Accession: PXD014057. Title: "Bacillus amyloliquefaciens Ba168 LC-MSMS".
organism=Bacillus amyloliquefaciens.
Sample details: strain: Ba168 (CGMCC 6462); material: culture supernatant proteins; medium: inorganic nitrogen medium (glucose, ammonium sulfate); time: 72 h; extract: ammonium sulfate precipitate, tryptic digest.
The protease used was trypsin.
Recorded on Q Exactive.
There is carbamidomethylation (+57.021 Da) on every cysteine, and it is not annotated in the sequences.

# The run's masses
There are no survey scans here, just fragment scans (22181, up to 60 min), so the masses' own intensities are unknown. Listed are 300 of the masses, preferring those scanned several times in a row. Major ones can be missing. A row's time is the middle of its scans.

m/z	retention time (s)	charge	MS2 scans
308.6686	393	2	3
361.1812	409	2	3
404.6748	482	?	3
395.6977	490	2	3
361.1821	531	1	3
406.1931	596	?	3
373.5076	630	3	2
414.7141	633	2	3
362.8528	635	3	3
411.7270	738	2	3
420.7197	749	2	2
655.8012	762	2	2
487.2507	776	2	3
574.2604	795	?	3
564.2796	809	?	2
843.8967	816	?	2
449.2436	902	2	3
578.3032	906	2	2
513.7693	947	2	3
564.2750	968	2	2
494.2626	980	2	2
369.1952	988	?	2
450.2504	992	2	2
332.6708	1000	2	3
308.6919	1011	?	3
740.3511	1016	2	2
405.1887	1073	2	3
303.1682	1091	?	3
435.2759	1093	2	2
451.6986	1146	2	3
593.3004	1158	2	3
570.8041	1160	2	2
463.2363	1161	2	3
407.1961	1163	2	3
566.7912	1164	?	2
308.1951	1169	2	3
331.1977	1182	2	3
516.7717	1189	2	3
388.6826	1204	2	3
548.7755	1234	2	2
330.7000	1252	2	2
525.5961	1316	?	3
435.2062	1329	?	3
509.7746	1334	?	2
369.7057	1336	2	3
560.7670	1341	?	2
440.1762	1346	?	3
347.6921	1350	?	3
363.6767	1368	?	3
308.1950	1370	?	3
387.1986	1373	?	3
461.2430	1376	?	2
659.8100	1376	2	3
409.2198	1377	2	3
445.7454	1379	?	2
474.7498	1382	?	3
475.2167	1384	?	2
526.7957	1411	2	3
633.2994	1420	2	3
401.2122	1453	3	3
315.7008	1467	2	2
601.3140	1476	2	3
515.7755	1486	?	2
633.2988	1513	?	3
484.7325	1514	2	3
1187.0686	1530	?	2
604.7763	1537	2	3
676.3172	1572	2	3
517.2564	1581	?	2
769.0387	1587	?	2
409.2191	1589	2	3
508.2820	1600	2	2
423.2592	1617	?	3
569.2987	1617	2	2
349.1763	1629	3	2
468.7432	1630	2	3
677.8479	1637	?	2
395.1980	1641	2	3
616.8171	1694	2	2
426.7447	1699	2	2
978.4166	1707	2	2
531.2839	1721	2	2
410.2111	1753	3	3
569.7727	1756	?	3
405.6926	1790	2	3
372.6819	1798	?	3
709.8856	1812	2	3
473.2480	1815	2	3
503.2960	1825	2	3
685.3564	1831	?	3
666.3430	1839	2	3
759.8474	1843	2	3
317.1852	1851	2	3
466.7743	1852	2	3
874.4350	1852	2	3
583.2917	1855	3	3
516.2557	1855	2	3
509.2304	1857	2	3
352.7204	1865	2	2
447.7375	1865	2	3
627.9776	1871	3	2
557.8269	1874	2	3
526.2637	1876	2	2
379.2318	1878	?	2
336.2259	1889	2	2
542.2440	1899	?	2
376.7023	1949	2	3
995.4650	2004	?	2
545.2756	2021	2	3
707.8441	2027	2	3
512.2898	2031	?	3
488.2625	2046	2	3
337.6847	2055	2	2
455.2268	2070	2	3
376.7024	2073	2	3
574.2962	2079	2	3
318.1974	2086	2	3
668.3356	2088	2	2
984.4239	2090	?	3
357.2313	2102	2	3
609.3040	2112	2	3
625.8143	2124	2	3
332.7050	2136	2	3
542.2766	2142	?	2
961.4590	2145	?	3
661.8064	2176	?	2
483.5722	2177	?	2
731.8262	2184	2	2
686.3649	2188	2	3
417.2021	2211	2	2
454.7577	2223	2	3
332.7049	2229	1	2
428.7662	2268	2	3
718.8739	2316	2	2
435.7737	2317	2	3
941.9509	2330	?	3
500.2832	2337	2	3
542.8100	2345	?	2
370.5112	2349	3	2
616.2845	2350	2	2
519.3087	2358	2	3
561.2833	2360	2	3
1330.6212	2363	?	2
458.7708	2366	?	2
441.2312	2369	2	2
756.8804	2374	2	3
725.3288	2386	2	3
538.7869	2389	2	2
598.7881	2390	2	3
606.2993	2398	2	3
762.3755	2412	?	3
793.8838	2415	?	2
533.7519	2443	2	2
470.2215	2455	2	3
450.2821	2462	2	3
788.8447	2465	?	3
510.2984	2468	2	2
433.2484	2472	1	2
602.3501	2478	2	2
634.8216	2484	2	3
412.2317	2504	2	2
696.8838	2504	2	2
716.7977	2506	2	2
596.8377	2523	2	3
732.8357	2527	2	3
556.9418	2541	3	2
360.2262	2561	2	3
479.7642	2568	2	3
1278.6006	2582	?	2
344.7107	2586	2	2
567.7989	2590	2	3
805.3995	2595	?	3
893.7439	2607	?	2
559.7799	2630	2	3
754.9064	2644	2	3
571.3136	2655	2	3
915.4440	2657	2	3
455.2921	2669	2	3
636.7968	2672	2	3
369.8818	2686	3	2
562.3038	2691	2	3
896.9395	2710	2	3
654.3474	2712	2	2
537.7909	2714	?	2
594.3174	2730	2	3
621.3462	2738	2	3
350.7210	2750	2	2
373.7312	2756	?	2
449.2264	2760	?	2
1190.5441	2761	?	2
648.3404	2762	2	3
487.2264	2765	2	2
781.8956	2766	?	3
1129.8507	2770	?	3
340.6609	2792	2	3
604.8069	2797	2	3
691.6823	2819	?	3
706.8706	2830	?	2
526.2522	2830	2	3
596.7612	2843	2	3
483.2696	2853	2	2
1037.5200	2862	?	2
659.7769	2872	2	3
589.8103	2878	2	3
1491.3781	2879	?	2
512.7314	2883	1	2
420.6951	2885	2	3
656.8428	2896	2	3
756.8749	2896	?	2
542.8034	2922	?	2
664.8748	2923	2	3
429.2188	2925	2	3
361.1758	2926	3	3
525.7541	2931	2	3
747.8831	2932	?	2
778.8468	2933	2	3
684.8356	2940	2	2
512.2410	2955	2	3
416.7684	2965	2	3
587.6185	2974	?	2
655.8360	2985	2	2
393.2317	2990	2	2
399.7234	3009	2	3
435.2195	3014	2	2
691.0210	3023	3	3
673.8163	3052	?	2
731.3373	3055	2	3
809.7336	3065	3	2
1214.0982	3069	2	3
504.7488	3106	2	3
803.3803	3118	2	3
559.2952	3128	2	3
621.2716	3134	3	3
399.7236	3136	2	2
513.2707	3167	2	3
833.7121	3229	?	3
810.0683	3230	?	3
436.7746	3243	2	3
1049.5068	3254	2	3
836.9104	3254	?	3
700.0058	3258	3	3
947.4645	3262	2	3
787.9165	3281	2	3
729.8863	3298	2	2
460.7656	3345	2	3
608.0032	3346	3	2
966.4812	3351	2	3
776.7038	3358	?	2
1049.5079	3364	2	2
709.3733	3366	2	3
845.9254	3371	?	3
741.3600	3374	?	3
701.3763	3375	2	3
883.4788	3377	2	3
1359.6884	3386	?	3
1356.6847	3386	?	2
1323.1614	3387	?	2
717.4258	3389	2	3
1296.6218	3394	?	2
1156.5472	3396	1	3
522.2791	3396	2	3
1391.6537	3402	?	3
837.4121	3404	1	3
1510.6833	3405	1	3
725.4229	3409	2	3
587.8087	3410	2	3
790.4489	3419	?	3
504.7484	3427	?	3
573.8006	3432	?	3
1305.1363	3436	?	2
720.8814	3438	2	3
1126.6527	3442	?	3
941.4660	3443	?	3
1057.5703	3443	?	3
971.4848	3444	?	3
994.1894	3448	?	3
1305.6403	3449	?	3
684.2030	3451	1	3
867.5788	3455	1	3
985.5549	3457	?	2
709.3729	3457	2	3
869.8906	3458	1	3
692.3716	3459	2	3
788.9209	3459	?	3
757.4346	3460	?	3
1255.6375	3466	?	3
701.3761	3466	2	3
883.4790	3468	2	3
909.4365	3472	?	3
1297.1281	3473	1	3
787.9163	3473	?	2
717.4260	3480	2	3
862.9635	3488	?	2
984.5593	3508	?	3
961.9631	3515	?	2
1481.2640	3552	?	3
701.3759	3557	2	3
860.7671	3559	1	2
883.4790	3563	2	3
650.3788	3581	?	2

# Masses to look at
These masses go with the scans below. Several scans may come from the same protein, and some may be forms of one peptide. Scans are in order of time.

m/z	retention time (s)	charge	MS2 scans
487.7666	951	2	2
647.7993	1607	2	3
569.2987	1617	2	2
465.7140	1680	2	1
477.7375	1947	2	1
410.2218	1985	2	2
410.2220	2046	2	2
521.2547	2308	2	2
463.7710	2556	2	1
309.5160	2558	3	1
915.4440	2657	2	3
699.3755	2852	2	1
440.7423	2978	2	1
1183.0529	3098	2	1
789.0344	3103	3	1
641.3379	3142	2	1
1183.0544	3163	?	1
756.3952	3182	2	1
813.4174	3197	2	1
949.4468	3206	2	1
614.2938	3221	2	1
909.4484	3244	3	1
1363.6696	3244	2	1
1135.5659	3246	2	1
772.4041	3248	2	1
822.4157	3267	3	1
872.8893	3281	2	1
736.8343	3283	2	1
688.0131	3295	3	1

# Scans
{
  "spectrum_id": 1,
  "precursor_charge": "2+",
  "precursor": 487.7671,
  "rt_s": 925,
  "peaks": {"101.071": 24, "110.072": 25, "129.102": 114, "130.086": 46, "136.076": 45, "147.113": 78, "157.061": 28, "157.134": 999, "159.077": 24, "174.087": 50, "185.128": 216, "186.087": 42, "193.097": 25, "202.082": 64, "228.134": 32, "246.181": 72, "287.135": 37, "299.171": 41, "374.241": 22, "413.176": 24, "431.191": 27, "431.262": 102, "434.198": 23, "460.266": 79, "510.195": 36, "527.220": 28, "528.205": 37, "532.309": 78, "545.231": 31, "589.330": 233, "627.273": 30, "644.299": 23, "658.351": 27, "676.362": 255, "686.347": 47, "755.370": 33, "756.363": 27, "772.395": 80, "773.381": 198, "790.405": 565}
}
Best hit: AINSGTGQVK
Estimated probability: 99%
Alternative assignments: none found
Annotation: 101.071: Q immonium | 129.102: y1-18 | 130.086: y1-17 | 147.113: y1 | 157.134: a2 | 159.077: int GT | 174.087: int NS-28 | 185.128: b2 | 186.087: int GQ | 202.082: int NS | 228.134: int IN | 246.181: y2 | 287.135: int TGQ | 299.171: b3 | 374.241: y3 | 431.262: y4 | 532.309: y5 | 589.330: y6 | 658.351: y7-18 | 676.362: y7 | 772.395: y8-18 | 773.381: y8-17 | 790.405: y8

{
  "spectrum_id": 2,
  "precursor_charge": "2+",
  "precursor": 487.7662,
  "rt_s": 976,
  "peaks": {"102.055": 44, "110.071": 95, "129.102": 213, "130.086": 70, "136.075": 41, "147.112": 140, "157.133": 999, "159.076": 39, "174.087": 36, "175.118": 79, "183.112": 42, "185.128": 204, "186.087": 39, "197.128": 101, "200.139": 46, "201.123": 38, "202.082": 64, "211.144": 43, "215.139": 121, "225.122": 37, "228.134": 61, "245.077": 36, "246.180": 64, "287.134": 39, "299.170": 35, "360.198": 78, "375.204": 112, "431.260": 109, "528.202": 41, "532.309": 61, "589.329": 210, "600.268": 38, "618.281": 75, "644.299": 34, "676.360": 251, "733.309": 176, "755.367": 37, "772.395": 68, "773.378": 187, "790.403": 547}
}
Same precursor as scan 1. Shared peaks include that scan's b3, y1, y2, y4, y5, y6, y7 and y8.
Best hit: AINSGTGQVK
Estimated probability: 99%
Alternative assignments: none found
Annotation: 129.102: y1-18 | 130.086: y1-17 | 147.112: y1 | 157.133: a2 | 159.076: int GT | 174.087: int NS-28 | 185.128: b2 | 186.087: int GQ | 200.139: int IN-28 | 202.082: int NS | 228.134: int IN | 246.180: y2 | 287.134: int TGQ | 299.170: b3 | 431.260: y4 | 532.309: y5 | 589.329: y6 | 676.360: y7 | 772.395: y8-18 | 773.378: y8-17 | 790.403: y8

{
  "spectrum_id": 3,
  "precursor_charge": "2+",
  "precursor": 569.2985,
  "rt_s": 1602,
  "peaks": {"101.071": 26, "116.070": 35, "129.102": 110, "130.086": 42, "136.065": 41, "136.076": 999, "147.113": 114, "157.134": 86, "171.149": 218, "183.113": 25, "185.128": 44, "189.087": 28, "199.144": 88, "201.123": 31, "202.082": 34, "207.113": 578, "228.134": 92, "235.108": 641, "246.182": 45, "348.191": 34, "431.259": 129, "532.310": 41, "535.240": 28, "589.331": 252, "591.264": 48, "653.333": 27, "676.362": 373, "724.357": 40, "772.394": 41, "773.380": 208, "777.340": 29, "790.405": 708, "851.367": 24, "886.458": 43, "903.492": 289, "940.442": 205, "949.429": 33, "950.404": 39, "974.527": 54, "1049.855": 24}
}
Against scan 1, this peptide measures about 163.06 Da heavier. Recurring here: scan 1's y1, y2, y4, y5, y6, y7 and y8. Shifted by that mass: scan 1's b2 to 348.191 (b3 here).
Best hit: YAINSGTGQVK
Estimated probability: 99%
Alternative assignments: none found
Annotation: 101.071: Q immonium | 129.102: y1-18 | 130.086: y1-17 | 136.076: Y immonium | 147.113: y1 | 157.134: int AI-28 | 185.128: int AI | 202.082: int NS | 207.113: a2 | 228.134: int IN | 235.108: b2 | 246.182: y2 | 348.191: b3 | 431.259: y4 | 532.310: y5 | 589.331: y6 | 676.362: y7 | 772.394: y8-18 | 773.380: y8-17 | 790.405: y8 | 886.458: y9-17 | 903.492: y9 | 974.527: y10

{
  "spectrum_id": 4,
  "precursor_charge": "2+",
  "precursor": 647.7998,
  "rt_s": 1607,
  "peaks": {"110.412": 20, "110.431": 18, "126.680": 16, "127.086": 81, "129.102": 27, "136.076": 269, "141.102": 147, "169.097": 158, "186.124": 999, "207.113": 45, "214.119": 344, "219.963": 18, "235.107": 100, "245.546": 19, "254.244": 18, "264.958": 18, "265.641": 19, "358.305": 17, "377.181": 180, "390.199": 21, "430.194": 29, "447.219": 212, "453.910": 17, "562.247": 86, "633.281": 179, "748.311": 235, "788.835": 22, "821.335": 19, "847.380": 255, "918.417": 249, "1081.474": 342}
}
Best hit: NVYAVDADGNEK
Estimated probability: 99%
Alternative assignments: none found
Annotation: 129.102: y1-18 | 136.076: Y immonium | 186.124: a2 | 207.113: int YA-28 | 214.119: b2 | 235.107: int YA | 377.181: b3 | 390.199: y3 | 430.194: y4-17 | 447.219: y4 | 562.247: y5 | 633.281: y6 | 748.311: y7 | 847.380: y8 | 918.417: y9 | 1081.474: y10

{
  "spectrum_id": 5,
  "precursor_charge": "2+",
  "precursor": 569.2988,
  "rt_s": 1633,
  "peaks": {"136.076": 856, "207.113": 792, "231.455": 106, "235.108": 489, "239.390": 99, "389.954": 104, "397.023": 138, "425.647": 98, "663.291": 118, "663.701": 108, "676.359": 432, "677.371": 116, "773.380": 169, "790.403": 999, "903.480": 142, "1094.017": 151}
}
The same precursor as scan 3. The peaks in common include scan 3's b2, y7, y8 and y9.
Best hit: YAINSGTGQVK
Estimated probability: 85%
Alternative assignments: none found
Annotation: 136.076: Y immonium | 207.113: a2 | 235.108: b2 | 676.359: y7 | 773.380: y8-17 | 790.403: y8 | 903.480: y9

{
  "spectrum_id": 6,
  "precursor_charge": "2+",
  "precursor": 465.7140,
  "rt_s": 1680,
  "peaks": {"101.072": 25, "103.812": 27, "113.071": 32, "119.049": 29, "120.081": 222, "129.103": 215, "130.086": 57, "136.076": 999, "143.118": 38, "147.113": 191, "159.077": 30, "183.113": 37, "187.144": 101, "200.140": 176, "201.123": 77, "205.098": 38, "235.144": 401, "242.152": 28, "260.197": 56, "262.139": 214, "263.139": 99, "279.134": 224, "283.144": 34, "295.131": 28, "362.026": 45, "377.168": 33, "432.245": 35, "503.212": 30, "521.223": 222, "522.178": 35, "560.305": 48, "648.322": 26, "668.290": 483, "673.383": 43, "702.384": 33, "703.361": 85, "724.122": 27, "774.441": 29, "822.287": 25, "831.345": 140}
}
Best hit: VYFGSDDK
Estimated probability: 99%
Alternative assignments: none found
Annotation: 120.081: F immonium | 129.103: y1-18 | 130.086: y1-17 | 136.076: Y immonium | 147.113: y1 | 205.098: int FG | 235.144: a2 | 262.139: y2 | 263.139: b2 | 377.168: y3 | 503.212: y5-18 | 521.223: y5 | 668.290: y6 | 831.345: y7

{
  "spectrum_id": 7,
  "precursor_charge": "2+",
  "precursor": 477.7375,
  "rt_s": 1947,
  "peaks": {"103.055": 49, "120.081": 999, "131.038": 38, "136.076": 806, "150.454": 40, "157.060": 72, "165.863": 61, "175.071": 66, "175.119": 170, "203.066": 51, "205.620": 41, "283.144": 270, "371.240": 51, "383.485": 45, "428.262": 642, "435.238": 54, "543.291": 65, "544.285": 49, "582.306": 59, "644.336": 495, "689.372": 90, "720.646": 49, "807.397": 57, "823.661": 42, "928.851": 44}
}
Best hit: FYTDGPVR
Estimated probability: 99%
Alternative assignments: none found
Annotation: 120.081: F immonium | 136.076: Y immonium | 175.119: y1 | 283.144: a2 | 371.240: y3 | 428.262: y4 | 543.291: y5 | 644.336: y6 | 807.397: y7

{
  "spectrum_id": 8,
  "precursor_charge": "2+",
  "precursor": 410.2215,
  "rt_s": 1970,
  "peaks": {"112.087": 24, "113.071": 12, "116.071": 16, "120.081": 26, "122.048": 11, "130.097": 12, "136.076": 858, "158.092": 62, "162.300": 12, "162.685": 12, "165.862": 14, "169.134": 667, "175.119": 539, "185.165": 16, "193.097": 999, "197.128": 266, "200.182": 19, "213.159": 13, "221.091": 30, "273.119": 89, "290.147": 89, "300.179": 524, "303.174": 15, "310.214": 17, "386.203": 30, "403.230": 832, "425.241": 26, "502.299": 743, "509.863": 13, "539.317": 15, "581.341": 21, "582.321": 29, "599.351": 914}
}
Best hit: GYPVIDR
Estimated probability: 99%
Alternative assignments: none found
Annotation: 112.087: R-17 immonium | 136.076: Y immonium | 158.092: y1-17 | 169.134: int PV-28 | 175.119: y1 | 185.165: int VI-28 | 193.097: a2 | 197.128: int PV | 213.159: int VI | 221.091: b2 | 273.119: y2-17 | 290.147: y2 | 300.179: y5^2 | 310.214: int PVI | 386.203: y3-17 | 403.230: y3 | 425.241: int PVID | 502.299: y4 | 581.341: y5-18 | 582.321: y5-17 | 599.351: y5

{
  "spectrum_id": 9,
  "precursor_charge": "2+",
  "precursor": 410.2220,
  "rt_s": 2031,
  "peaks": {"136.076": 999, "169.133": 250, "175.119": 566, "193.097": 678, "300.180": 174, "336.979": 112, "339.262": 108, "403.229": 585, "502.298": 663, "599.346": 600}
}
The same precursor as scan 8. Recurring here: that scan's y1, y3, y4, y5 and y5^2.
Best hit: GYPVIDR
Estimated probability: 99%
Alternative assignments: none found
Annotation: 136.076: Y immonium | 175.119: y1 | 193.097: a2 | 300.180: y5^2 | 403.229: y3 | 502.298: y4 | 599.346: y5

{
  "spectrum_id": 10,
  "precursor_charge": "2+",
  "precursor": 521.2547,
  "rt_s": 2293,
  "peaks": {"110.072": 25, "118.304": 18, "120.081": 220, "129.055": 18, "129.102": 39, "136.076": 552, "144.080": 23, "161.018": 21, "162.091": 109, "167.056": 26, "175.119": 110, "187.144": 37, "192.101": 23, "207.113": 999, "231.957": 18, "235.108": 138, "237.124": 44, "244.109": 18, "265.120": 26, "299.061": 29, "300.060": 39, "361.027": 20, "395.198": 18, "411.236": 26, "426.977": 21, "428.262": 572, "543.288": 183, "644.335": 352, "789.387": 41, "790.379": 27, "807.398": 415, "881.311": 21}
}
Against scan 7, this peptide measures about 87.03 Da heavier. The peaks in common include scan 7's y1, y4, y5, y6 and y7.
Best hit: SFYTDGPVR
Estimated probability: 99%
Alternative assignments: none found
Annotation: 120.081: F immonium | 136.076: Y immonium | 175.119: y1 | 207.113: a2 | 235.108: b2 | 237.124: int YT-28 | 265.120: int YT | 395.198: y7-18^2 | 411.236: y4-17 | 428.262: y4 | 543.288: y5 | 644.335: y6 | 789.387: y7-18 | 790.379: y7-17 | 807.398: y7

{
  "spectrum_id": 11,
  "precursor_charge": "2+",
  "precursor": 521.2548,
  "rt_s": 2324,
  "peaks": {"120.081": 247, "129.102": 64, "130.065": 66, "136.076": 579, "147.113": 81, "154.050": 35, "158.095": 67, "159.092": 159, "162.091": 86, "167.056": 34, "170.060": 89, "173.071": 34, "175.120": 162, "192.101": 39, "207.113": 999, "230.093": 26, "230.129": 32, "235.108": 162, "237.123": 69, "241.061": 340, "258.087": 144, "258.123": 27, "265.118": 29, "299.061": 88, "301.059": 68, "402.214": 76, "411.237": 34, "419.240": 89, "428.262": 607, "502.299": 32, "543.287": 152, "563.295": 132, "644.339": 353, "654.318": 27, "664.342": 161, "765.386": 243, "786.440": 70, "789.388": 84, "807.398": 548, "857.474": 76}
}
Same precursor as scan 10. The peaks in common include that scan's b2, y1, y4, y5, y6 and y7.
Best hit: SFYTDGPVR
Estimated probability: 99%
Alternative assignments: none found
Annotation: 120.081: F immonium | 136.076: Y immonium | 158.095: y1-17 | 175.120: y1 | 207.113: a2 | 235.108: b2 | 237.123: int YT-28 | 265.118: int YT | 411.237: y4-17 | 428.262: y4 | 543.287: y5 | 644.339: y6 | 789.388: y7-18 | 807.398: y7

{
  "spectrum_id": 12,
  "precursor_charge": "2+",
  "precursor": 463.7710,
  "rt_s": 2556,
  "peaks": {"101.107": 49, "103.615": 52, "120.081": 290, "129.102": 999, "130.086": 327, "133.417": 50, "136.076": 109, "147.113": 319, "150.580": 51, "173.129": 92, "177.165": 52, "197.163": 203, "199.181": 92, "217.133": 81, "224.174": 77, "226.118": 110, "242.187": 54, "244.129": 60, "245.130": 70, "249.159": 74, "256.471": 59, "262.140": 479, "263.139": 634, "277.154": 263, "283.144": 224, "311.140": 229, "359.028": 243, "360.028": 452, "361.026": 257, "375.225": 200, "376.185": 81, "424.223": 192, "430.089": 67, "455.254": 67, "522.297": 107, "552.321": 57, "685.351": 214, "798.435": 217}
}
Best hit: KLYFIDK
Estimated probability: 99%
Alternative assignments: none found
Annotation: 101.107: a1 | 120.081: F immonium | 129.102: y1-18 | 130.086: y1-17 | 136.076: Y immonium | 147.113: y1 | 224.174: b2-18 | 242.187: b2 | 244.129: y2-18 | 262.140: y2 | 375.225: y3 | 376.185: int FID | 424.223: int LYF | 455.254: precursor-17^2 | 522.297: y4 | 552.321: b4 | 685.351: y5 | 798.435: y6

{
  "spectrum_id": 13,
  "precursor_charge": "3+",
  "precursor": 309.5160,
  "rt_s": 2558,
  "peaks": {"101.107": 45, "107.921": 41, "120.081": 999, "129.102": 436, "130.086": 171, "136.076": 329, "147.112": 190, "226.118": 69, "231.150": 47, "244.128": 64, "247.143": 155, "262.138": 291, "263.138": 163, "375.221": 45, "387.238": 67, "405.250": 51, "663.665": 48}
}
Same neutral mass as scan 12, in a different charge state and at about the same time. Shared peaks include scan 12's y1, y2 and y3.
Best hit: KLYFIDK
Estimated probability: 99%
Alternative assignments: none found
Annotation: 101.107: a1 | 120.081: F immonium | 129.102: y1-18 | 130.086: y1-17 | 136.076: Y immonium | 147.112: y1 | 244.128: y2-18 | 262.138: y2 | 375.221: y3 | 387.238: b3-18 | 405.250: b3

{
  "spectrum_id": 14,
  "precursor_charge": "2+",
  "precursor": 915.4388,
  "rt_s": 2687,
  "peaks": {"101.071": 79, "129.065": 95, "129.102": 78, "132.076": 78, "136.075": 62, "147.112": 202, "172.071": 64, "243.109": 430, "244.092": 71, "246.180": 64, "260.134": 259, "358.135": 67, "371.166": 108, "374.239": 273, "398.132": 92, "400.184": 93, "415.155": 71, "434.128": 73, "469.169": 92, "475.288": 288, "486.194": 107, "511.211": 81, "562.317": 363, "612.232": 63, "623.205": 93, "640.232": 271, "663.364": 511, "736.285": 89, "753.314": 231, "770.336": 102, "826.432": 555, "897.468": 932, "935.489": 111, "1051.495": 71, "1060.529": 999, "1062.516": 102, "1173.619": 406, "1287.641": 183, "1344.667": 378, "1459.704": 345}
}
Best hit: AGNQDGNLYAYTSTGAVK
Estimated probability: 99%
Alternative assignments: none found
Annotation: 101.071: a2 | 129.065: b2 | 129.102: y1-18 | 136.075: Y immonium | 147.112: y1 | 172.071: int GN | 243.109: b3 | 244.092: int QD | 246.180: y2 | 358.135: int NQD | 371.166: b4 | 374.239: y4 | 400.184: int DGNL | 415.155: int GNQD | 469.169: b5-17 | 475.288: y5 | 486.194: b5 | 562.317: y6 | 640.232: b7-17 | 663.364: y7 | 753.314: b8-17 | 770.336: b8 | 826.432: y8 | 897.468: y9 | 1060.529: y10 | 1173.619: y11 | 1287.641: y12 | 1344.667: y13 | 1459.704: y14

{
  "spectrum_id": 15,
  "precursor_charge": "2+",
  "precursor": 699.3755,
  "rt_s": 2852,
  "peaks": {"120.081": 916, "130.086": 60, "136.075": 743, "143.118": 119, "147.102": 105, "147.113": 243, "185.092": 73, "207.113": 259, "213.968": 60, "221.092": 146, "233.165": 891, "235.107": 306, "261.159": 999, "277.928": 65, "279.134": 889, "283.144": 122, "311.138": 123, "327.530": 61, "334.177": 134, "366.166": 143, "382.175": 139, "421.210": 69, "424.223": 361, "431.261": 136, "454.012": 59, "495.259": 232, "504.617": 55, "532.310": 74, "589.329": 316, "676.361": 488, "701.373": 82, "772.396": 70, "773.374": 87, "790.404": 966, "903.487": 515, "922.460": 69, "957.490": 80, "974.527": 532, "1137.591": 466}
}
Compared with scan 5, the neutral mass is about 260.15 Da heavier. Shared peaks include scan 5's y7, y8 and y9. Moved by the same mass: scan 5's b2 to 495.259 (b4 here).
Best hit: IFYAINSGTGQVK
Estimated probability: 99%
Alternative assignments: none found
Annotation: 120.081: F immonium | 130.086: y1-17 | 136.075: Y immonium | 147.113: y1 | 207.113: int YA-28 | 233.165: a2 | 235.107: int YA | 261.159: b2 | 283.144: int FY-28 | 311.138: int FY | 382.175: int FYA | 424.223: b3 | 431.261: y4 | 495.259: b4 | 532.310: y5 | 589.329: y6 | 676.361: y7 | 772.396: y8-18 | 773.374: y8-17 | 790.404: y8 | 903.487: y9 | 957.490: y10-17 | 974.527: y10 | 1137.591: y11

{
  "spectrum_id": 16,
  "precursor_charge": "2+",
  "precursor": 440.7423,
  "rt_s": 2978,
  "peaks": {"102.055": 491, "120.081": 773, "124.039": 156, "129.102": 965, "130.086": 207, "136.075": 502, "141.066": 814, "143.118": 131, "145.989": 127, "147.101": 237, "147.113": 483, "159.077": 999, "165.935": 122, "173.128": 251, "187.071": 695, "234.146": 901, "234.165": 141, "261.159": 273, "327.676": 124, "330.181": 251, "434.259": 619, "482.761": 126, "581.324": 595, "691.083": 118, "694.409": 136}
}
Best hit: GELFSISK
Estimated probability: 99%
Alternative assignments: none found
Annotation: 102.055: E immonium | 120.081: F immonium | 129.102: y1-18 | 130.086: y1-17 | 147.113: y1 | 159.077: a2 | 187.071: b2 | 234.146: y2 | 261.159: int LF | 434.259: y4 | 581.324: y5 | 694.409: y6

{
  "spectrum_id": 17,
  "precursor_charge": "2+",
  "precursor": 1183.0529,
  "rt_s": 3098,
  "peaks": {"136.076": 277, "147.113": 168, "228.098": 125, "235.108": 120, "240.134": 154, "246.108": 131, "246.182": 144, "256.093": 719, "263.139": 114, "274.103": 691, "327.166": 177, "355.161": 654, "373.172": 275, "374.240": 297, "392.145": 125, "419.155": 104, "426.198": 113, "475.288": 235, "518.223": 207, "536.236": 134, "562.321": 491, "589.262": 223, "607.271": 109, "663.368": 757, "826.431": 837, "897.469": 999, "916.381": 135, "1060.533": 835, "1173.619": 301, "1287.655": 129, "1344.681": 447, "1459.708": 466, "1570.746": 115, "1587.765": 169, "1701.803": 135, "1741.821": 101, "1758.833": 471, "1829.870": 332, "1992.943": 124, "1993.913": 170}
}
Relative to scan 14, this peptide measures about 535.23 Da heavier. Shared peaks include that scan's y7, y8, y9, y10, y11, y12, y13 and y14.
Best hit: DGTVYAGNQDGNLYAYTSTGAVK
Estimated probability: 99%
Alternative assignments: none found
Annotation: 136.076: Y immonium | 147.113: y1 | 235.108: int YA | 246.108: a3 | 246.182: y2 | 256.093: b3-18 | 263.139: int VY | 274.103: b3 | 355.161: b4-18 | 373.172: b4 | 374.240: y4 | 475.288: y5 | 518.223: b5-18 | 536.236: b5 | 562.321: y6 | 589.262: b6-18 | 607.271: b6 | 663.368: y7 | 826.431: y8 | 897.469: y9 | 1060.533: y10 | 1173.619: y11 | 1287.655: y12 | 1344.681: y13 | 1459.708: y14 | 1570.746: y15-17 | 1587.765: y15 | 1701.803: y16 | 1758.833: y17 | 1829.870: y18 | 1992.943: y19

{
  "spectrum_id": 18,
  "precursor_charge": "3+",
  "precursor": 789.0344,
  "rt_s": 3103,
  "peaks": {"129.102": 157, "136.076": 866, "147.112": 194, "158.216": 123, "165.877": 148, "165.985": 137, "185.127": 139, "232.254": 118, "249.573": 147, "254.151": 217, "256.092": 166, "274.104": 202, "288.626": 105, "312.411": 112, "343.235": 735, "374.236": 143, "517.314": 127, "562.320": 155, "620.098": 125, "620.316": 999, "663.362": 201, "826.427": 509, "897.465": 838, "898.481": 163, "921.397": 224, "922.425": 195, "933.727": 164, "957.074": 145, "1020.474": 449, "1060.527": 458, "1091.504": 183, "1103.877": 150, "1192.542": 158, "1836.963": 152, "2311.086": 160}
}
The same neutral mass as scan 17, in a different charge state and at about the same time. Recurring here: scan 17's b3, y1, y4, y6, y7, y8, y9 and y10.
Best hit: DGTVYAGNQDGNLYAYTSTGAVK
Estimated probability: 90%
Alternative assignments: none found
Annotation: 129.102: y1-18 | 136.076: Y immonium | 147.112: y1 | 256.092: b3-18 | 274.104: b3 | 374.236: y4 | 562.320: y6 | 663.362: y7 | 826.427: y8 | 897.465: y9 | 1060.527: y10

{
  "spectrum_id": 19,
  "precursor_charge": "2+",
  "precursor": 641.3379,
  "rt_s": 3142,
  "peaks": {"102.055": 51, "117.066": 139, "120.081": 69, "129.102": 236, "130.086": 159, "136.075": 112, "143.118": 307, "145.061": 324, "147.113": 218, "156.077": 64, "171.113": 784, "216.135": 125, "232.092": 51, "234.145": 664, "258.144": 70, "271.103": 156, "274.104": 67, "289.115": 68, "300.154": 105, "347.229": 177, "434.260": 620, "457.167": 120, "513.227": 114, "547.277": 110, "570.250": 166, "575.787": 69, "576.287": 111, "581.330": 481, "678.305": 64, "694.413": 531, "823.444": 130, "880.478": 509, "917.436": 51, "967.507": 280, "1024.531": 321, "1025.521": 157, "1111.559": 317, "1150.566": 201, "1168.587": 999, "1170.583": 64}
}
Against scan 16, the neutral mass is about 401.19 Da heavier. The peaks in common include scan 16's y1, y2, y4, y5 and y6.
Best hit: IGSGSGELFSISK
Estimated probability: 99%
Alternative assignments: none found
Annotation: 102.055: E immonium | 117.066: int GS-28 | 120.081: F immonium | 129.102: y1-18 | 130.086: y1-17 | 143.118: a2 | 145.061: int GS | 147.113: y1 | 171.113: b2 | 216.135: y2-18 | 232.092: int SGS | 234.145: y2 | 258.144: b3 | 274.104: int SGE | 289.115: int GSGS | 300.154: int GEL | 347.229: y3 | 434.260: y4 | 547.277: y11-18^2 | 570.250: b7-18 | 575.787: y12-18^2 | 576.287: y12-17^2 | 581.330: y5 | 694.413: y6 | 880.478: y8 | 917.436: b10-18 | 967.507: y9 | 1024.531: y10 | 1111.559: y11 | 1150.566: y12-18 | 1168.587: y12

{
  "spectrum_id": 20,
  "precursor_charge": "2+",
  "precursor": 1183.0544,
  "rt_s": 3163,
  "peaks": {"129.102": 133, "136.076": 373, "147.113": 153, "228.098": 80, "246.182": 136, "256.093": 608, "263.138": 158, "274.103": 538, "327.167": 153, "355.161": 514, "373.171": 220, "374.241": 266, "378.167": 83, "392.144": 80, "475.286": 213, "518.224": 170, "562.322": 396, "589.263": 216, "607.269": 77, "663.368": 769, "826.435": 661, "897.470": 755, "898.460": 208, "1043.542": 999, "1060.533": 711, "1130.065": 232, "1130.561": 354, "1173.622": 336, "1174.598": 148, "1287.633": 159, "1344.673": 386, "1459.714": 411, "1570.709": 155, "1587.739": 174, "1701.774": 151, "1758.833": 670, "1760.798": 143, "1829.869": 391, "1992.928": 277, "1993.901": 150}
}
Same precursor as scan 17. Recurring here: scan 17's y9, y10, y11, y13, y14, y17, y18 and y19.
Best hit: DGTVYAGNQDGNLYAYTSTGAVK
Estimated probability: 99%
Alternative assignments: none found
Annotation: 129.102: y1-18 | 136.076: Y immonium | 147.113: y1 | 246.182: y2 | 256.093: b3-18 | 263.138: int VY | 274.103: b3 | 355.161: b4-18 | 373.171: b4 | 374.241: y4 | 475.286: y5 | 518.224: b5-18 | 562.322: y6 | 589.263: b6-18 | 607.269: b6 | 663.368: y7 | 826.435: y8 | 897.470: y9 | 1060.533: y10 | 1173.622: y11 | 1344.673: y13 | 1459.714: y14 | 1758.833: y17 | 1829.869: y18 | 1992.928: y19

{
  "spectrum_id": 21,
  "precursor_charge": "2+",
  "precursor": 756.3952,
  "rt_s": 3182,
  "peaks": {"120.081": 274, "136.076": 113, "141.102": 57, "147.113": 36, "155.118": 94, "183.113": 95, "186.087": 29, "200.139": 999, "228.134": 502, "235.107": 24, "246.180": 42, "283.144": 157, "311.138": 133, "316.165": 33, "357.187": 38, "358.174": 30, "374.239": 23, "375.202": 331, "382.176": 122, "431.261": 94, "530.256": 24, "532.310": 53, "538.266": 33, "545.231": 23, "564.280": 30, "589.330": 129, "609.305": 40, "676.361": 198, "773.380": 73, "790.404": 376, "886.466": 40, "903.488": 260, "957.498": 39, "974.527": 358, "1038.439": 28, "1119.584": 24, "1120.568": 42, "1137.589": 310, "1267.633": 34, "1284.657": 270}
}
Against scan 15, this peptide measures about 114.04 Da heavier. The peaks in common include that scan's y4, y5, y6, y7, y8, y9, y10 and y11. Shifted by that mass: scan 15's b2 to 375.202 (b3 here), b3 to 538.266 (b4 here), b4 to 609.305 (b5 here).
Best hit: NIFYAINSGTGQVK
Estimated probability: 99%
Alternative assignments: none found
Annotation: 120.081: F immonium | 136.076: Y immonium | 147.113: y1 | 186.087: int GQ | 200.139: a2 | 228.134: b2 | 235.107: int YA | 246.180: y2 | 283.144: int FY-28 | 311.138: int FY | 358.174: b3-17 | 374.239: y3 | 375.202: b3 | 382.176: int FYA | 431.261: y4 | 532.310: y5 | 538.266: b4 | 589.330: y6 | 609.305: b5 | 676.361: y7 | 773.380: y8-17 | 790.404: y8 | 886.466: y9-17 | 903.488: y9 | 957.498: y10-17 | 974.527: y10 | 1119.584: y11-18 | 1120.568: y11-17 | 1137.589: y11 | 1267.633: y12-17 | 1284.657: y12

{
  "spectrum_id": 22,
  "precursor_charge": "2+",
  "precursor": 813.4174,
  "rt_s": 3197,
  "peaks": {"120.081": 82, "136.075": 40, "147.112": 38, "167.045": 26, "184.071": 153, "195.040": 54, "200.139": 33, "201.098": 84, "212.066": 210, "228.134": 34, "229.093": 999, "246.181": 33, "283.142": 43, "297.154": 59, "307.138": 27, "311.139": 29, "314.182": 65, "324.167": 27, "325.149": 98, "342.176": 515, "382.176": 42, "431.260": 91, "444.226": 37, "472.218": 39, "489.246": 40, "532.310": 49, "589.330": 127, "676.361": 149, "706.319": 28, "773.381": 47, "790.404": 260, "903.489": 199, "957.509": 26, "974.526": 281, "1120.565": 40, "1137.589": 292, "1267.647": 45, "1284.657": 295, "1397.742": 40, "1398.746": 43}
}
Against scan 21, the neutral mass is about 114.04 Da heavier. The peaks in common include scan 21's y5, y6, y7, y8, y9, y10, y11 and y12. Moved by the same mass: scan 21's b2 to 342.176 (b3 here), b3 to 489.246 (b4 here).
Best hit: NNIFYAINSGTGQVK
Estimated probability: 99%
Alternative assignments: none found
Annotation: 120.081: F immonium | 136.075: Y immonium | 147.112: y1 | 200.139: int NI-28 | 201.098: a2 | 212.066: b2-17 | 228.134: int NI | 229.093: b2 | 246.181: y2 | 283.142: int FY-28 | 311.139: int FY | 314.182: a3 | 324.167: b3-18 | 325.149: b3-17 | 342.176: b3 | 382.176: int FYA | 431.260: y4 | 472.218: b4-17 | 489.246: b4 | 532.310: y5 | 589.330: y6 | 676.361: y7 | 706.319: b6-17 | 773.381: y8-17 | 790.404: y8 | 903.489: y9 | 974.526: y10 | 1120.565: y11-17 | 1137.589: y11 | 1284.657: y12 | 1397.742: y13 | 1398.746: y13 13C

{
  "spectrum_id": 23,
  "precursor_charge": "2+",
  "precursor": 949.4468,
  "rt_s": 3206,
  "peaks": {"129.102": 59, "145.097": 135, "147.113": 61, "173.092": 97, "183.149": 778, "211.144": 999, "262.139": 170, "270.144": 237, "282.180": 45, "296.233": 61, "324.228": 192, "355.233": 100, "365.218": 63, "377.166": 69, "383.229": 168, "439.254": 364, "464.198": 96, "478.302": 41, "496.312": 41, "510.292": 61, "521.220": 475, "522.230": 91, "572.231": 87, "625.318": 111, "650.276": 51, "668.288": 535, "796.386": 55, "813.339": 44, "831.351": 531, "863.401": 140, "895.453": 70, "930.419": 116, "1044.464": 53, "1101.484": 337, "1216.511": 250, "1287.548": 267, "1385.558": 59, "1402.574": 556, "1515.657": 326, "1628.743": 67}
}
Against scan 6, this peptide measures about 967.47 Da heavier. Recurring here: that scan's y1, y2, y3, y5, y6 and y7.
Best hit: TAPLIDADGNVYFGSDDK
Estimated probability: 99%
Alternative assignments: none found
Annotation: 129.102: y1-18 | 145.097: a2 | 147.113: y1 | 173.092: b2 | 183.149: int PL-28 | 211.144: int PL | 262.139: y2 | 270.144: b3 | 282.180: int APL | 324.228: int PLI | 355.233: a4 | 365.218: b4-18 | 377.166: y3 | 383.229: b4 | 439.254: int PLID | 464.198: y4 | 478.302: b5-18 | 496.312: b5 | 510.292: int PLIDA | 521.220: y5 | 625.318: int PLIDAD | 650.276: y6-18 | 668.288: y6 | 813.339: y7-18 | 831.351: y7 | 863.401: y16^2 | 930.419: y8 | 1044.464: y9 | 1101.484: y10 | 1216.511: y11 | 1287.548: y12 | 1385.558: y13-17 | 1402.574: y13 | 1515.657: y14 | 1628.743: y15

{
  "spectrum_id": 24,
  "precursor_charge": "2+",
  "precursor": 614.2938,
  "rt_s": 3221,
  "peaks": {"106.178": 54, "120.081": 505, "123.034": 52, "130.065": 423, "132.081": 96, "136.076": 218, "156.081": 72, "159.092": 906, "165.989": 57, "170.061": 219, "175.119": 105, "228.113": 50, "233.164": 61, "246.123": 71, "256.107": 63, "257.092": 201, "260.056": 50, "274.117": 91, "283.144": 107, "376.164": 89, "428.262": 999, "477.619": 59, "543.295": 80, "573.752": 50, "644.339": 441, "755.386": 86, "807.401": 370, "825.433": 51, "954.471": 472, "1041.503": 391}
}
Against scan 11, the neutral mass is about 186.08 Da heavier. The peaks in common include scan 11's y1, y4, y5, y6 and y7.
Best hit: WSFYTDGPVR
Estimated probability: 99%
Alternative assignments: none found
Annotation: 120.081: F immonium | 136.076: Y immonium | 159.092: W immonium | 175.119: y1 | 246.123: a2 | 256.107: b2-18 | 274.117: b2 | 428.262: y4 | 543.295: y5 | 644.339: y6 | 807.401: y7 | 954.471: y8 | 1041.503: y9

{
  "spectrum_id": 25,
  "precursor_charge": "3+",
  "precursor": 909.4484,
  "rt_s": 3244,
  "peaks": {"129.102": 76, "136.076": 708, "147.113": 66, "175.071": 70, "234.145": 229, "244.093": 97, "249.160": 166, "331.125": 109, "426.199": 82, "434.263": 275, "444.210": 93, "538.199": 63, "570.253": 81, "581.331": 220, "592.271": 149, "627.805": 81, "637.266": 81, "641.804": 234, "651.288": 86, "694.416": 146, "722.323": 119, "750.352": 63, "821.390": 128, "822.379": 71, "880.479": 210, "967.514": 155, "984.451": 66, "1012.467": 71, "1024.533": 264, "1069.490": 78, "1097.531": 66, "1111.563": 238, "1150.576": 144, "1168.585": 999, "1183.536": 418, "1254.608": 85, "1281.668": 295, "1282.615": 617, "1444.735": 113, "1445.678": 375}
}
Relative to scan 19, the neutral mass is about 1444.66 Da heavier. The peaks in common include scan 19's y4, y5, y6, y8, y9, y10, y11 and y12.
Best hit: SSSSLAIDHNGNVYIGSGSGELFSISK
Estimated probability: 99%
Alternative assignments: none found
Annotation: 129.102: y1-18 | 136.076: Y immonium | 147.113: y1 | 175.071: b2 | 234.145: y2 | 244.093: b3-18 | 331.125: b4-18 | 434.263: y4 | 444.210: b5-18 | 581.331: y5 | 592.271: b12^2 | 641.804: b13^2 | 694.416: y6 | 880.479: y8 | 967.514: y9 | 1012.467: b10 | 1024.533: y10 | 1069.490: b11 | 1111.563: y11 | 1150.576: y12-18 | 1168.585: y12 | 1183.536: b12 | 1254.608: a13 | 1281.668: y13 | 1282.615: b13 | 1444.735: y14 | 1445.678: b14

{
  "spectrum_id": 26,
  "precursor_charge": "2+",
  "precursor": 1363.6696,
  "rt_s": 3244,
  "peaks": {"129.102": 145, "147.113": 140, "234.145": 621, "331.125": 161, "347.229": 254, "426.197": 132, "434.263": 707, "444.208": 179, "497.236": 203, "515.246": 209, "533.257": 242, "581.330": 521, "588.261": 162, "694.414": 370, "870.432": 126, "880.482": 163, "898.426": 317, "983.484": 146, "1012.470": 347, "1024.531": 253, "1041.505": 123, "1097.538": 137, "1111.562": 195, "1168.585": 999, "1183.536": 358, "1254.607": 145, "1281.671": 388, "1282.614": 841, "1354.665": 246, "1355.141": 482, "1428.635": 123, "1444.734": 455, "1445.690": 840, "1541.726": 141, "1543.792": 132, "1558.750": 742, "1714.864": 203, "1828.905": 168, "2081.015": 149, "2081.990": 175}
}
Same neutral mass as scan 25, at another charge and at about the same time. The peaks in common include that scan's y5, y6, y8, y10, y11, y12, y13 and y14.
Best hit: SSSSLAIDHNGNVYIGSGSGELFSISK
Estimated probability: 99%
Alternative assignments: none found
Annotation: 129.102: y1-18 | 147.113: y1 | 234.145: y2 | 331.125: b4-18 | 347.229: y3 | 434.263: y4 | 444.208: b5-18 | 515.246: b6-18 | 533.257: b6 | 581.330: y5 | 694.414: y6 | 870.432: a9 | 880.482: y8 | 898.426: b9 | 983.484: y19^2 | 1012.470: b10 | 1024.531: y10 | 1097.538: y21^2 | 1111.562: y11 | 1168.585: y12 | 1183.536: b12 | 1254.607: a13 | 1281.671: y13 | 1282.614: b13 | 1354.665: precursor-18^2 | 1428.635: b14-17 | 1444.734: y14 | 1541.726: b15-17 | 1543.792: y15 | 1558.750: b15 | 1714.864: y17 | 1828.905: y18

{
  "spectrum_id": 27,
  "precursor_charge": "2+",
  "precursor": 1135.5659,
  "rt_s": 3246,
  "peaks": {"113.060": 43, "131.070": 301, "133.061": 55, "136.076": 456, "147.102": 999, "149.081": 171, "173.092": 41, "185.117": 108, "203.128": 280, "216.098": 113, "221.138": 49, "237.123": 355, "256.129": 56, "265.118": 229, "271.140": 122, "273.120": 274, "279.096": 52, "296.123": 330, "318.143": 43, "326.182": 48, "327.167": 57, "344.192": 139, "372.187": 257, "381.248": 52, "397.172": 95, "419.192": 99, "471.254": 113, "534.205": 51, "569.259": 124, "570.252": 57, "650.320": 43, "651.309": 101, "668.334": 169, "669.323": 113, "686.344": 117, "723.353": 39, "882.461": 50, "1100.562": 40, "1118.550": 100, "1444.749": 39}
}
Best hit: TNGVVGSAPVLASNGTLYTATYN
Estimated probability: 90%
Alternative assignments: none found
Annotation: 133.061: y1 | 136.076: Y immonium | 216.098: b2 | 256.129: int SAP | 271.140: int NGV | 273.120: b3 | 279.096: y2-17 | 296.123: y2 | 344.192: a4 | 372.187: b4 | 381.248: int APVL | 397.172: y3 | 471.254: b5 | 569.259: y5 | 668.334: b8-18 | 669.323: b8-17 | 686.344: b8 | 882.461: b10

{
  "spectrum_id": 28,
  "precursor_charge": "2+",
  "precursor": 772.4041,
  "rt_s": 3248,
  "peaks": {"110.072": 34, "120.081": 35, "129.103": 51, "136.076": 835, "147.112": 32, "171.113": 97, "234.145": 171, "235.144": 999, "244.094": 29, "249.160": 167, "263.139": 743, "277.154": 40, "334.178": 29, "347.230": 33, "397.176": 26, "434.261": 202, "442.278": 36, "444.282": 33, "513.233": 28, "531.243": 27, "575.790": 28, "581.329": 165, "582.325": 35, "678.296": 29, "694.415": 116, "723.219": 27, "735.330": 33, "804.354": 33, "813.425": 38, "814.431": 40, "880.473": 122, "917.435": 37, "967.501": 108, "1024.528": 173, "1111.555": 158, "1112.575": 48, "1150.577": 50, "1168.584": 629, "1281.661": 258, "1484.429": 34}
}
Against scan 19, this peptide measures about 262.13 Da heavier. The peaks in common include that scan's y4, y5, y6, y8, y9, y10, y11 and y12.
Best hit: VYIGSGSGELFSISK
Estimated probability: 99%
Alternative assignments: none found
Annotation: 120.081: F immonium | 129.103: y1-18 | 136.076: Y immonium | 147.112: y1 | 171.113: int IG | 234.145: y2 | 235.144: a2 | 249.160: int YI-28 | 263.139: b2 | 277.154: int YI | 334.178: int YIG | 347.230: y3 | 434.261: y4 | 575.790: y12-18^2 | 581.329: y5 | 694.415: y6 | 880.473: y8 | 967.501: y9 | 1024.528: y10 | 1111.555: y11 | 1150.577: y12-18 | 1168.584: y12 | 1281.661: y13

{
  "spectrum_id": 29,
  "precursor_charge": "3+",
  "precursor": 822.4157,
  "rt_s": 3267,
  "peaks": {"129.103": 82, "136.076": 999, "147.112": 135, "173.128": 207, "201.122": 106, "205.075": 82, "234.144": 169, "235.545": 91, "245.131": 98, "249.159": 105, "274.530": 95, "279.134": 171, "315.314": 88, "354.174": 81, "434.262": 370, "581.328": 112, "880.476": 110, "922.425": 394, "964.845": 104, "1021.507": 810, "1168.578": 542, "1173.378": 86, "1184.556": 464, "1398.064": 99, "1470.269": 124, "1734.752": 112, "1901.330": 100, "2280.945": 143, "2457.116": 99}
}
Relative to scan 25, this peptide measures about 261.10 Da lighter. The peaks in common include scan 25's y1, y2, y4, y5, y8 and y12. Shifted by that mass: that scan's b12 to 922.425 (b9 here), b13 to 1021.507 (b10 here), b14 to 1184.556 (b11 here).
Best hit: SLAIDHNGNVYIGSGSGELFSISK
Estimated probability: 90%
Alternative assignments: none found
Annotation: 129.103: y1-18 | 136.076: Y immonium | 147.112: y1 | 173.128: a2 | 201.122: b2 | 234.144: y2 | 434.262: y4 | 581.328: y5 | 880.476: y8 | 922.425: b9 | 1021.507: b10 | 1168.578: y12 | 1184.556: b11

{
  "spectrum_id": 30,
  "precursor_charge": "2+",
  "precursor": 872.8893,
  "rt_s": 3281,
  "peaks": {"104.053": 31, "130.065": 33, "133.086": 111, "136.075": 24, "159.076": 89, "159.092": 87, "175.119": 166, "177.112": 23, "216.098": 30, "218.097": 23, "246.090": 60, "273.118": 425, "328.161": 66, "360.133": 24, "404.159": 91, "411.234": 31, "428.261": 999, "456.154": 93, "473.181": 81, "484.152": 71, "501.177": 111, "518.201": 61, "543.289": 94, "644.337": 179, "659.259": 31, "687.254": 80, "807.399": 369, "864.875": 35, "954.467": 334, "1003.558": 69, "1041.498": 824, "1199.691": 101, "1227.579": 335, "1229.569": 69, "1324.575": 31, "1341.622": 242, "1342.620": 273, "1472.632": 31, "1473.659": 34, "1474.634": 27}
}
Against scan 24, the neutral mass is about 517.19 Da heavier. The peaks in common include scan 24's y1, y4, y5, y6, y7, y8 and y9.
Best hit: TGNMNWSFYTDGPVR
Estimated probability: 99%
Alternative assignments: none found
Annotation: 104.053: M immonium | 136.075: Y immonium | 159.076: b2 | 159.092: W immonium | 175.119: y1 | 218.097: int NM-28 | 246.090: int NM | 273.118: b3 | 360.133: int NMN | 404.159: b4 | 411.234: y4-17 | 428.261: y4 | 501.177: b5-17 | 518.201: b5 | 543.289: y5 | 644.337: y6 | 687.254: b6-17 | 807.399: y7 | 954.467: y8 | 1041.498: y9 | 1227.579: y10 | 1341.622: y11 | 1342.620: y11 13C

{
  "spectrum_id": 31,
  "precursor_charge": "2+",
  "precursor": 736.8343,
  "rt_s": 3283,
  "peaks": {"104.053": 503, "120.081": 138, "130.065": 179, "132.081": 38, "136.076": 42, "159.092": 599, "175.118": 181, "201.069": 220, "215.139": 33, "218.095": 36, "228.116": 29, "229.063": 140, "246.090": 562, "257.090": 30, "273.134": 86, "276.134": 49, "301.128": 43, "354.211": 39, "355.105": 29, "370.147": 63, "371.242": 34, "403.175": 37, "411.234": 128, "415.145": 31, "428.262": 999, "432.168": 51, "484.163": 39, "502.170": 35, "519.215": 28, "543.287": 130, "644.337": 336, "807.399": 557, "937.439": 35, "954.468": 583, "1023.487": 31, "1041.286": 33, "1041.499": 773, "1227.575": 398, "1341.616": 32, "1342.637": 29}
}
Relative to scan 24, this peptide measures about 245.08 Da heavier. Shared peaks include that scan's y1, y4, y5, y6, y7, y8 and y9.
Best hit: MNWSFYTDGPVR
Estimated probability: 99%
Alternative assignments: none found
Annotation: 104.053: M immonium | 120.081: F immonium | 136.076: Y immonium | 159.092: W immonium | 175.118: y1 | 218.095: a2 | 229.063: b2-17 | 246.090: b2 | 273.134: int NW-28 | 301.128: int NW | 354.211: y3-17 | 371.242: y3 | 411.234: y4-17 | 415.145: b3-17 | 428.262: y4 | 432.168: b3 | 502.170: b4-17 | 543.287: y5 | 644.337: y6 | 807.399: y7 | 937.439: y8-17 | 954.468: y8 | 1023.487: y9-18 | 1041.499: y9 | 1227.575: y10 | 1341.616: y11

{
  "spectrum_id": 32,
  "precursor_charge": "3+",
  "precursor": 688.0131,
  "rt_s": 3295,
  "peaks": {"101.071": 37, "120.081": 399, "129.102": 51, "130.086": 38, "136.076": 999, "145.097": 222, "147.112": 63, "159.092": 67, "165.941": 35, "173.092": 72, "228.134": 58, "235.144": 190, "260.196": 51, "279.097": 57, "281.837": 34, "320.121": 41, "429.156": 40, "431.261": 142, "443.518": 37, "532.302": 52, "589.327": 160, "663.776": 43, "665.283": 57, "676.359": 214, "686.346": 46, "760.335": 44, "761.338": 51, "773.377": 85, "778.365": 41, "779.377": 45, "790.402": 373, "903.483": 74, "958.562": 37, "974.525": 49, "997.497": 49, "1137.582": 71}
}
Relative to scan 22, this peptide measures about 436.20 Da heavier. Recurring here: that scan's y4, y5, y6, y7, y8, y9, y10 and y11. Moved by the same mass: that scan's b2 to 665.283 (b6 here), b3 to 778.365 (b7 here).
Best hit: TATYNNIFYAINSGTGQVK
Estimated probability: 99%
Alternative assignments: none found
Annotation: 101.071: Q immonium | 120.081: F immonium | 129.102: y1-18 | 130.086: y1-17 | 136.076: Y immonium | 145.097: a2 | 147.112: y1 | 173.092: b2 | 228.134: int NI | 431.261: y4 | 532.302: y5 | 589.327: y6 | 665.283: b6 | 676.359: y7 | 761.338: b7-17 | 773.377: y8-17 | 778.365: b7 | 790.402: y8 | 903.483: y9 | 974.525: y10 | 1137.582: y11

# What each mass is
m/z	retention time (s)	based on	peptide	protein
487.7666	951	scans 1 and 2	AINSGTGQVK	PQQ-binding-like beta-propeller repeat protein (A0AAP4DIN9)
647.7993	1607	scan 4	NVYAVDADGNEK	PQQ-binding-like beta-propeller repeat protein (A0AAP4DIN9)
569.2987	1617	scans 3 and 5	YAINSGTGQVK	PQQ-binding-like beta-propeller repeat protein (A0AAP4DIN9)
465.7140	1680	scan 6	VYFGSDDK	PQQ-binding-like beta-propeller repeat protein (A0AAP4DIN9)
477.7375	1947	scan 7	FYTDGPVR	PQQ-binding-like beta-propeller repeat protein (A0AAP4DIN9)
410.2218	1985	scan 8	GYPVIDR	PQQ-binding-like beta-propeller repeat protein (A0AAP4DIN9)
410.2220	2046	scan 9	GYPVIDR	PQQ-binding-like beta-propeller repeat protein (A0AAP4DIN9)
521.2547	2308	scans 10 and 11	SFYTDGPVR	PQQ-binding-like beta-propeller repeat protein (A0AAP4DIN9)
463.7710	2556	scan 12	KLYFIDK	PQQ-binding-like beta-propeller repeat protein (A0AAP4DIN9)
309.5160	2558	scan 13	KLYFIDK	PQQ-binding-like beta-propeller repeat protein (A0AAP4DIN9)
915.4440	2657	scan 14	AGNQDGNLYAYTSTGAVK	PQQ-binding-like beta-propeller repeat protein (A0AAP4DIN9)
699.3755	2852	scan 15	IFYAINSGTGQVK	PQQ-binding-like beta-propeller repeat protein (A0AAP4DIN9)
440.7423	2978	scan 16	GELFSISK	PQQ-binding-like beta-propeller repeat protein (A0AAP4DIN9)
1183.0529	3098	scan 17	DGTVYAGNQDGNLYAYTSTGAVK	PQQ-binding-like beta-propeller repeat protein (A0AAP4DIN9)
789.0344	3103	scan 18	DGTVYAGNQDGNLYAYTSTGAVK	PQQ-binding-like beta-propeller repeat protein (A0AAP4DIN9)
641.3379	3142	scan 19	IGSGSGELFSISK	PQQ-binding-like beta-propeller repeat protein (A0AAP4DIN9)
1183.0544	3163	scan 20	DGTVYAGNQDGNLYAYTSTGAVK	PQQ-binding-like beta-propeller repeat protein (A0AAP4DIN9)
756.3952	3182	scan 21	NIFYAINSGTGQVK	PQQ-binding-like beta-propeller repeat protein (A0AAP4DIN9)
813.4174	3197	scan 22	NNIFYAINSGTGQVK	PQQ-binding-like beta-propeller repeat protein (A0AAP4DIN9)
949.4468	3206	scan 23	TAPLIDADGNVYFGSDDK	PQQ-binding-like beta-propeller repeat protein (A0AAP4DIN9)
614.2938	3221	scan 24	WSFYTDGPVR	PQQ-binding-like beta-propeller repeat protein (A0AAP4DIN9)
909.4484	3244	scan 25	SSSSLAIDHNGNVYIGSGSGELFSISK	PQQ-binding-like beta-propeller repeat protein (A0AAP4DIN9)
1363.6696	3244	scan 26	SSSSLAIDHNGNVYIGSGSGELFSISK	PQQ-binding-like beta-propeller repeat protein (A0AAP4DIN9)
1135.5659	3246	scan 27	TNGVVGSAPVLASNGTLYTATYN	PQQ-binding-like beta-propeller repeat protein (A0AAP4DIN9)
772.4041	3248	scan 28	VYIGSGSGELFSISK	PQQ-binding-like beta-propeller repeat protein (A0AAP4DIN9)
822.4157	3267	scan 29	SLAIDHNGNVYIGSGSGELFSISK	PQQ-binding-like beta-propeller repeat protein (A0AAP4DIN9)
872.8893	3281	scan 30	TGNMNWSFYTDGPVR	PQQ-binding-like beta-propeller repeat protein (A0AAP4DIN9)
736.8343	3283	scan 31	MNWSFYTDGPVR	PQQ-binding-like beta-propeller repeat protein (A0AAP4DIN9)
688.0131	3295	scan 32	TATYNNIFYAINSGTGQVK	PQQ-binding-like beta-propeller repeat protein (A0AAP4DIN9)

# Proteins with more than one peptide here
- Scans 1, 2, 3, 4, 5, 6, 7, 8, 9, 10, 11, 12, 13, 14, 15, 16, 17, 18, 19, 20, 21, 22, 23, 24, 25, 26, 27, 28, 29, 30, 31 and 32: 24 peptides of PQQ-binding-like beta-propeller repeat protein (PV946_07980, A0AAP4DIN9). These scans cover residues 153-159, 214-250, 261-290 and 299-370 of its 406 residues.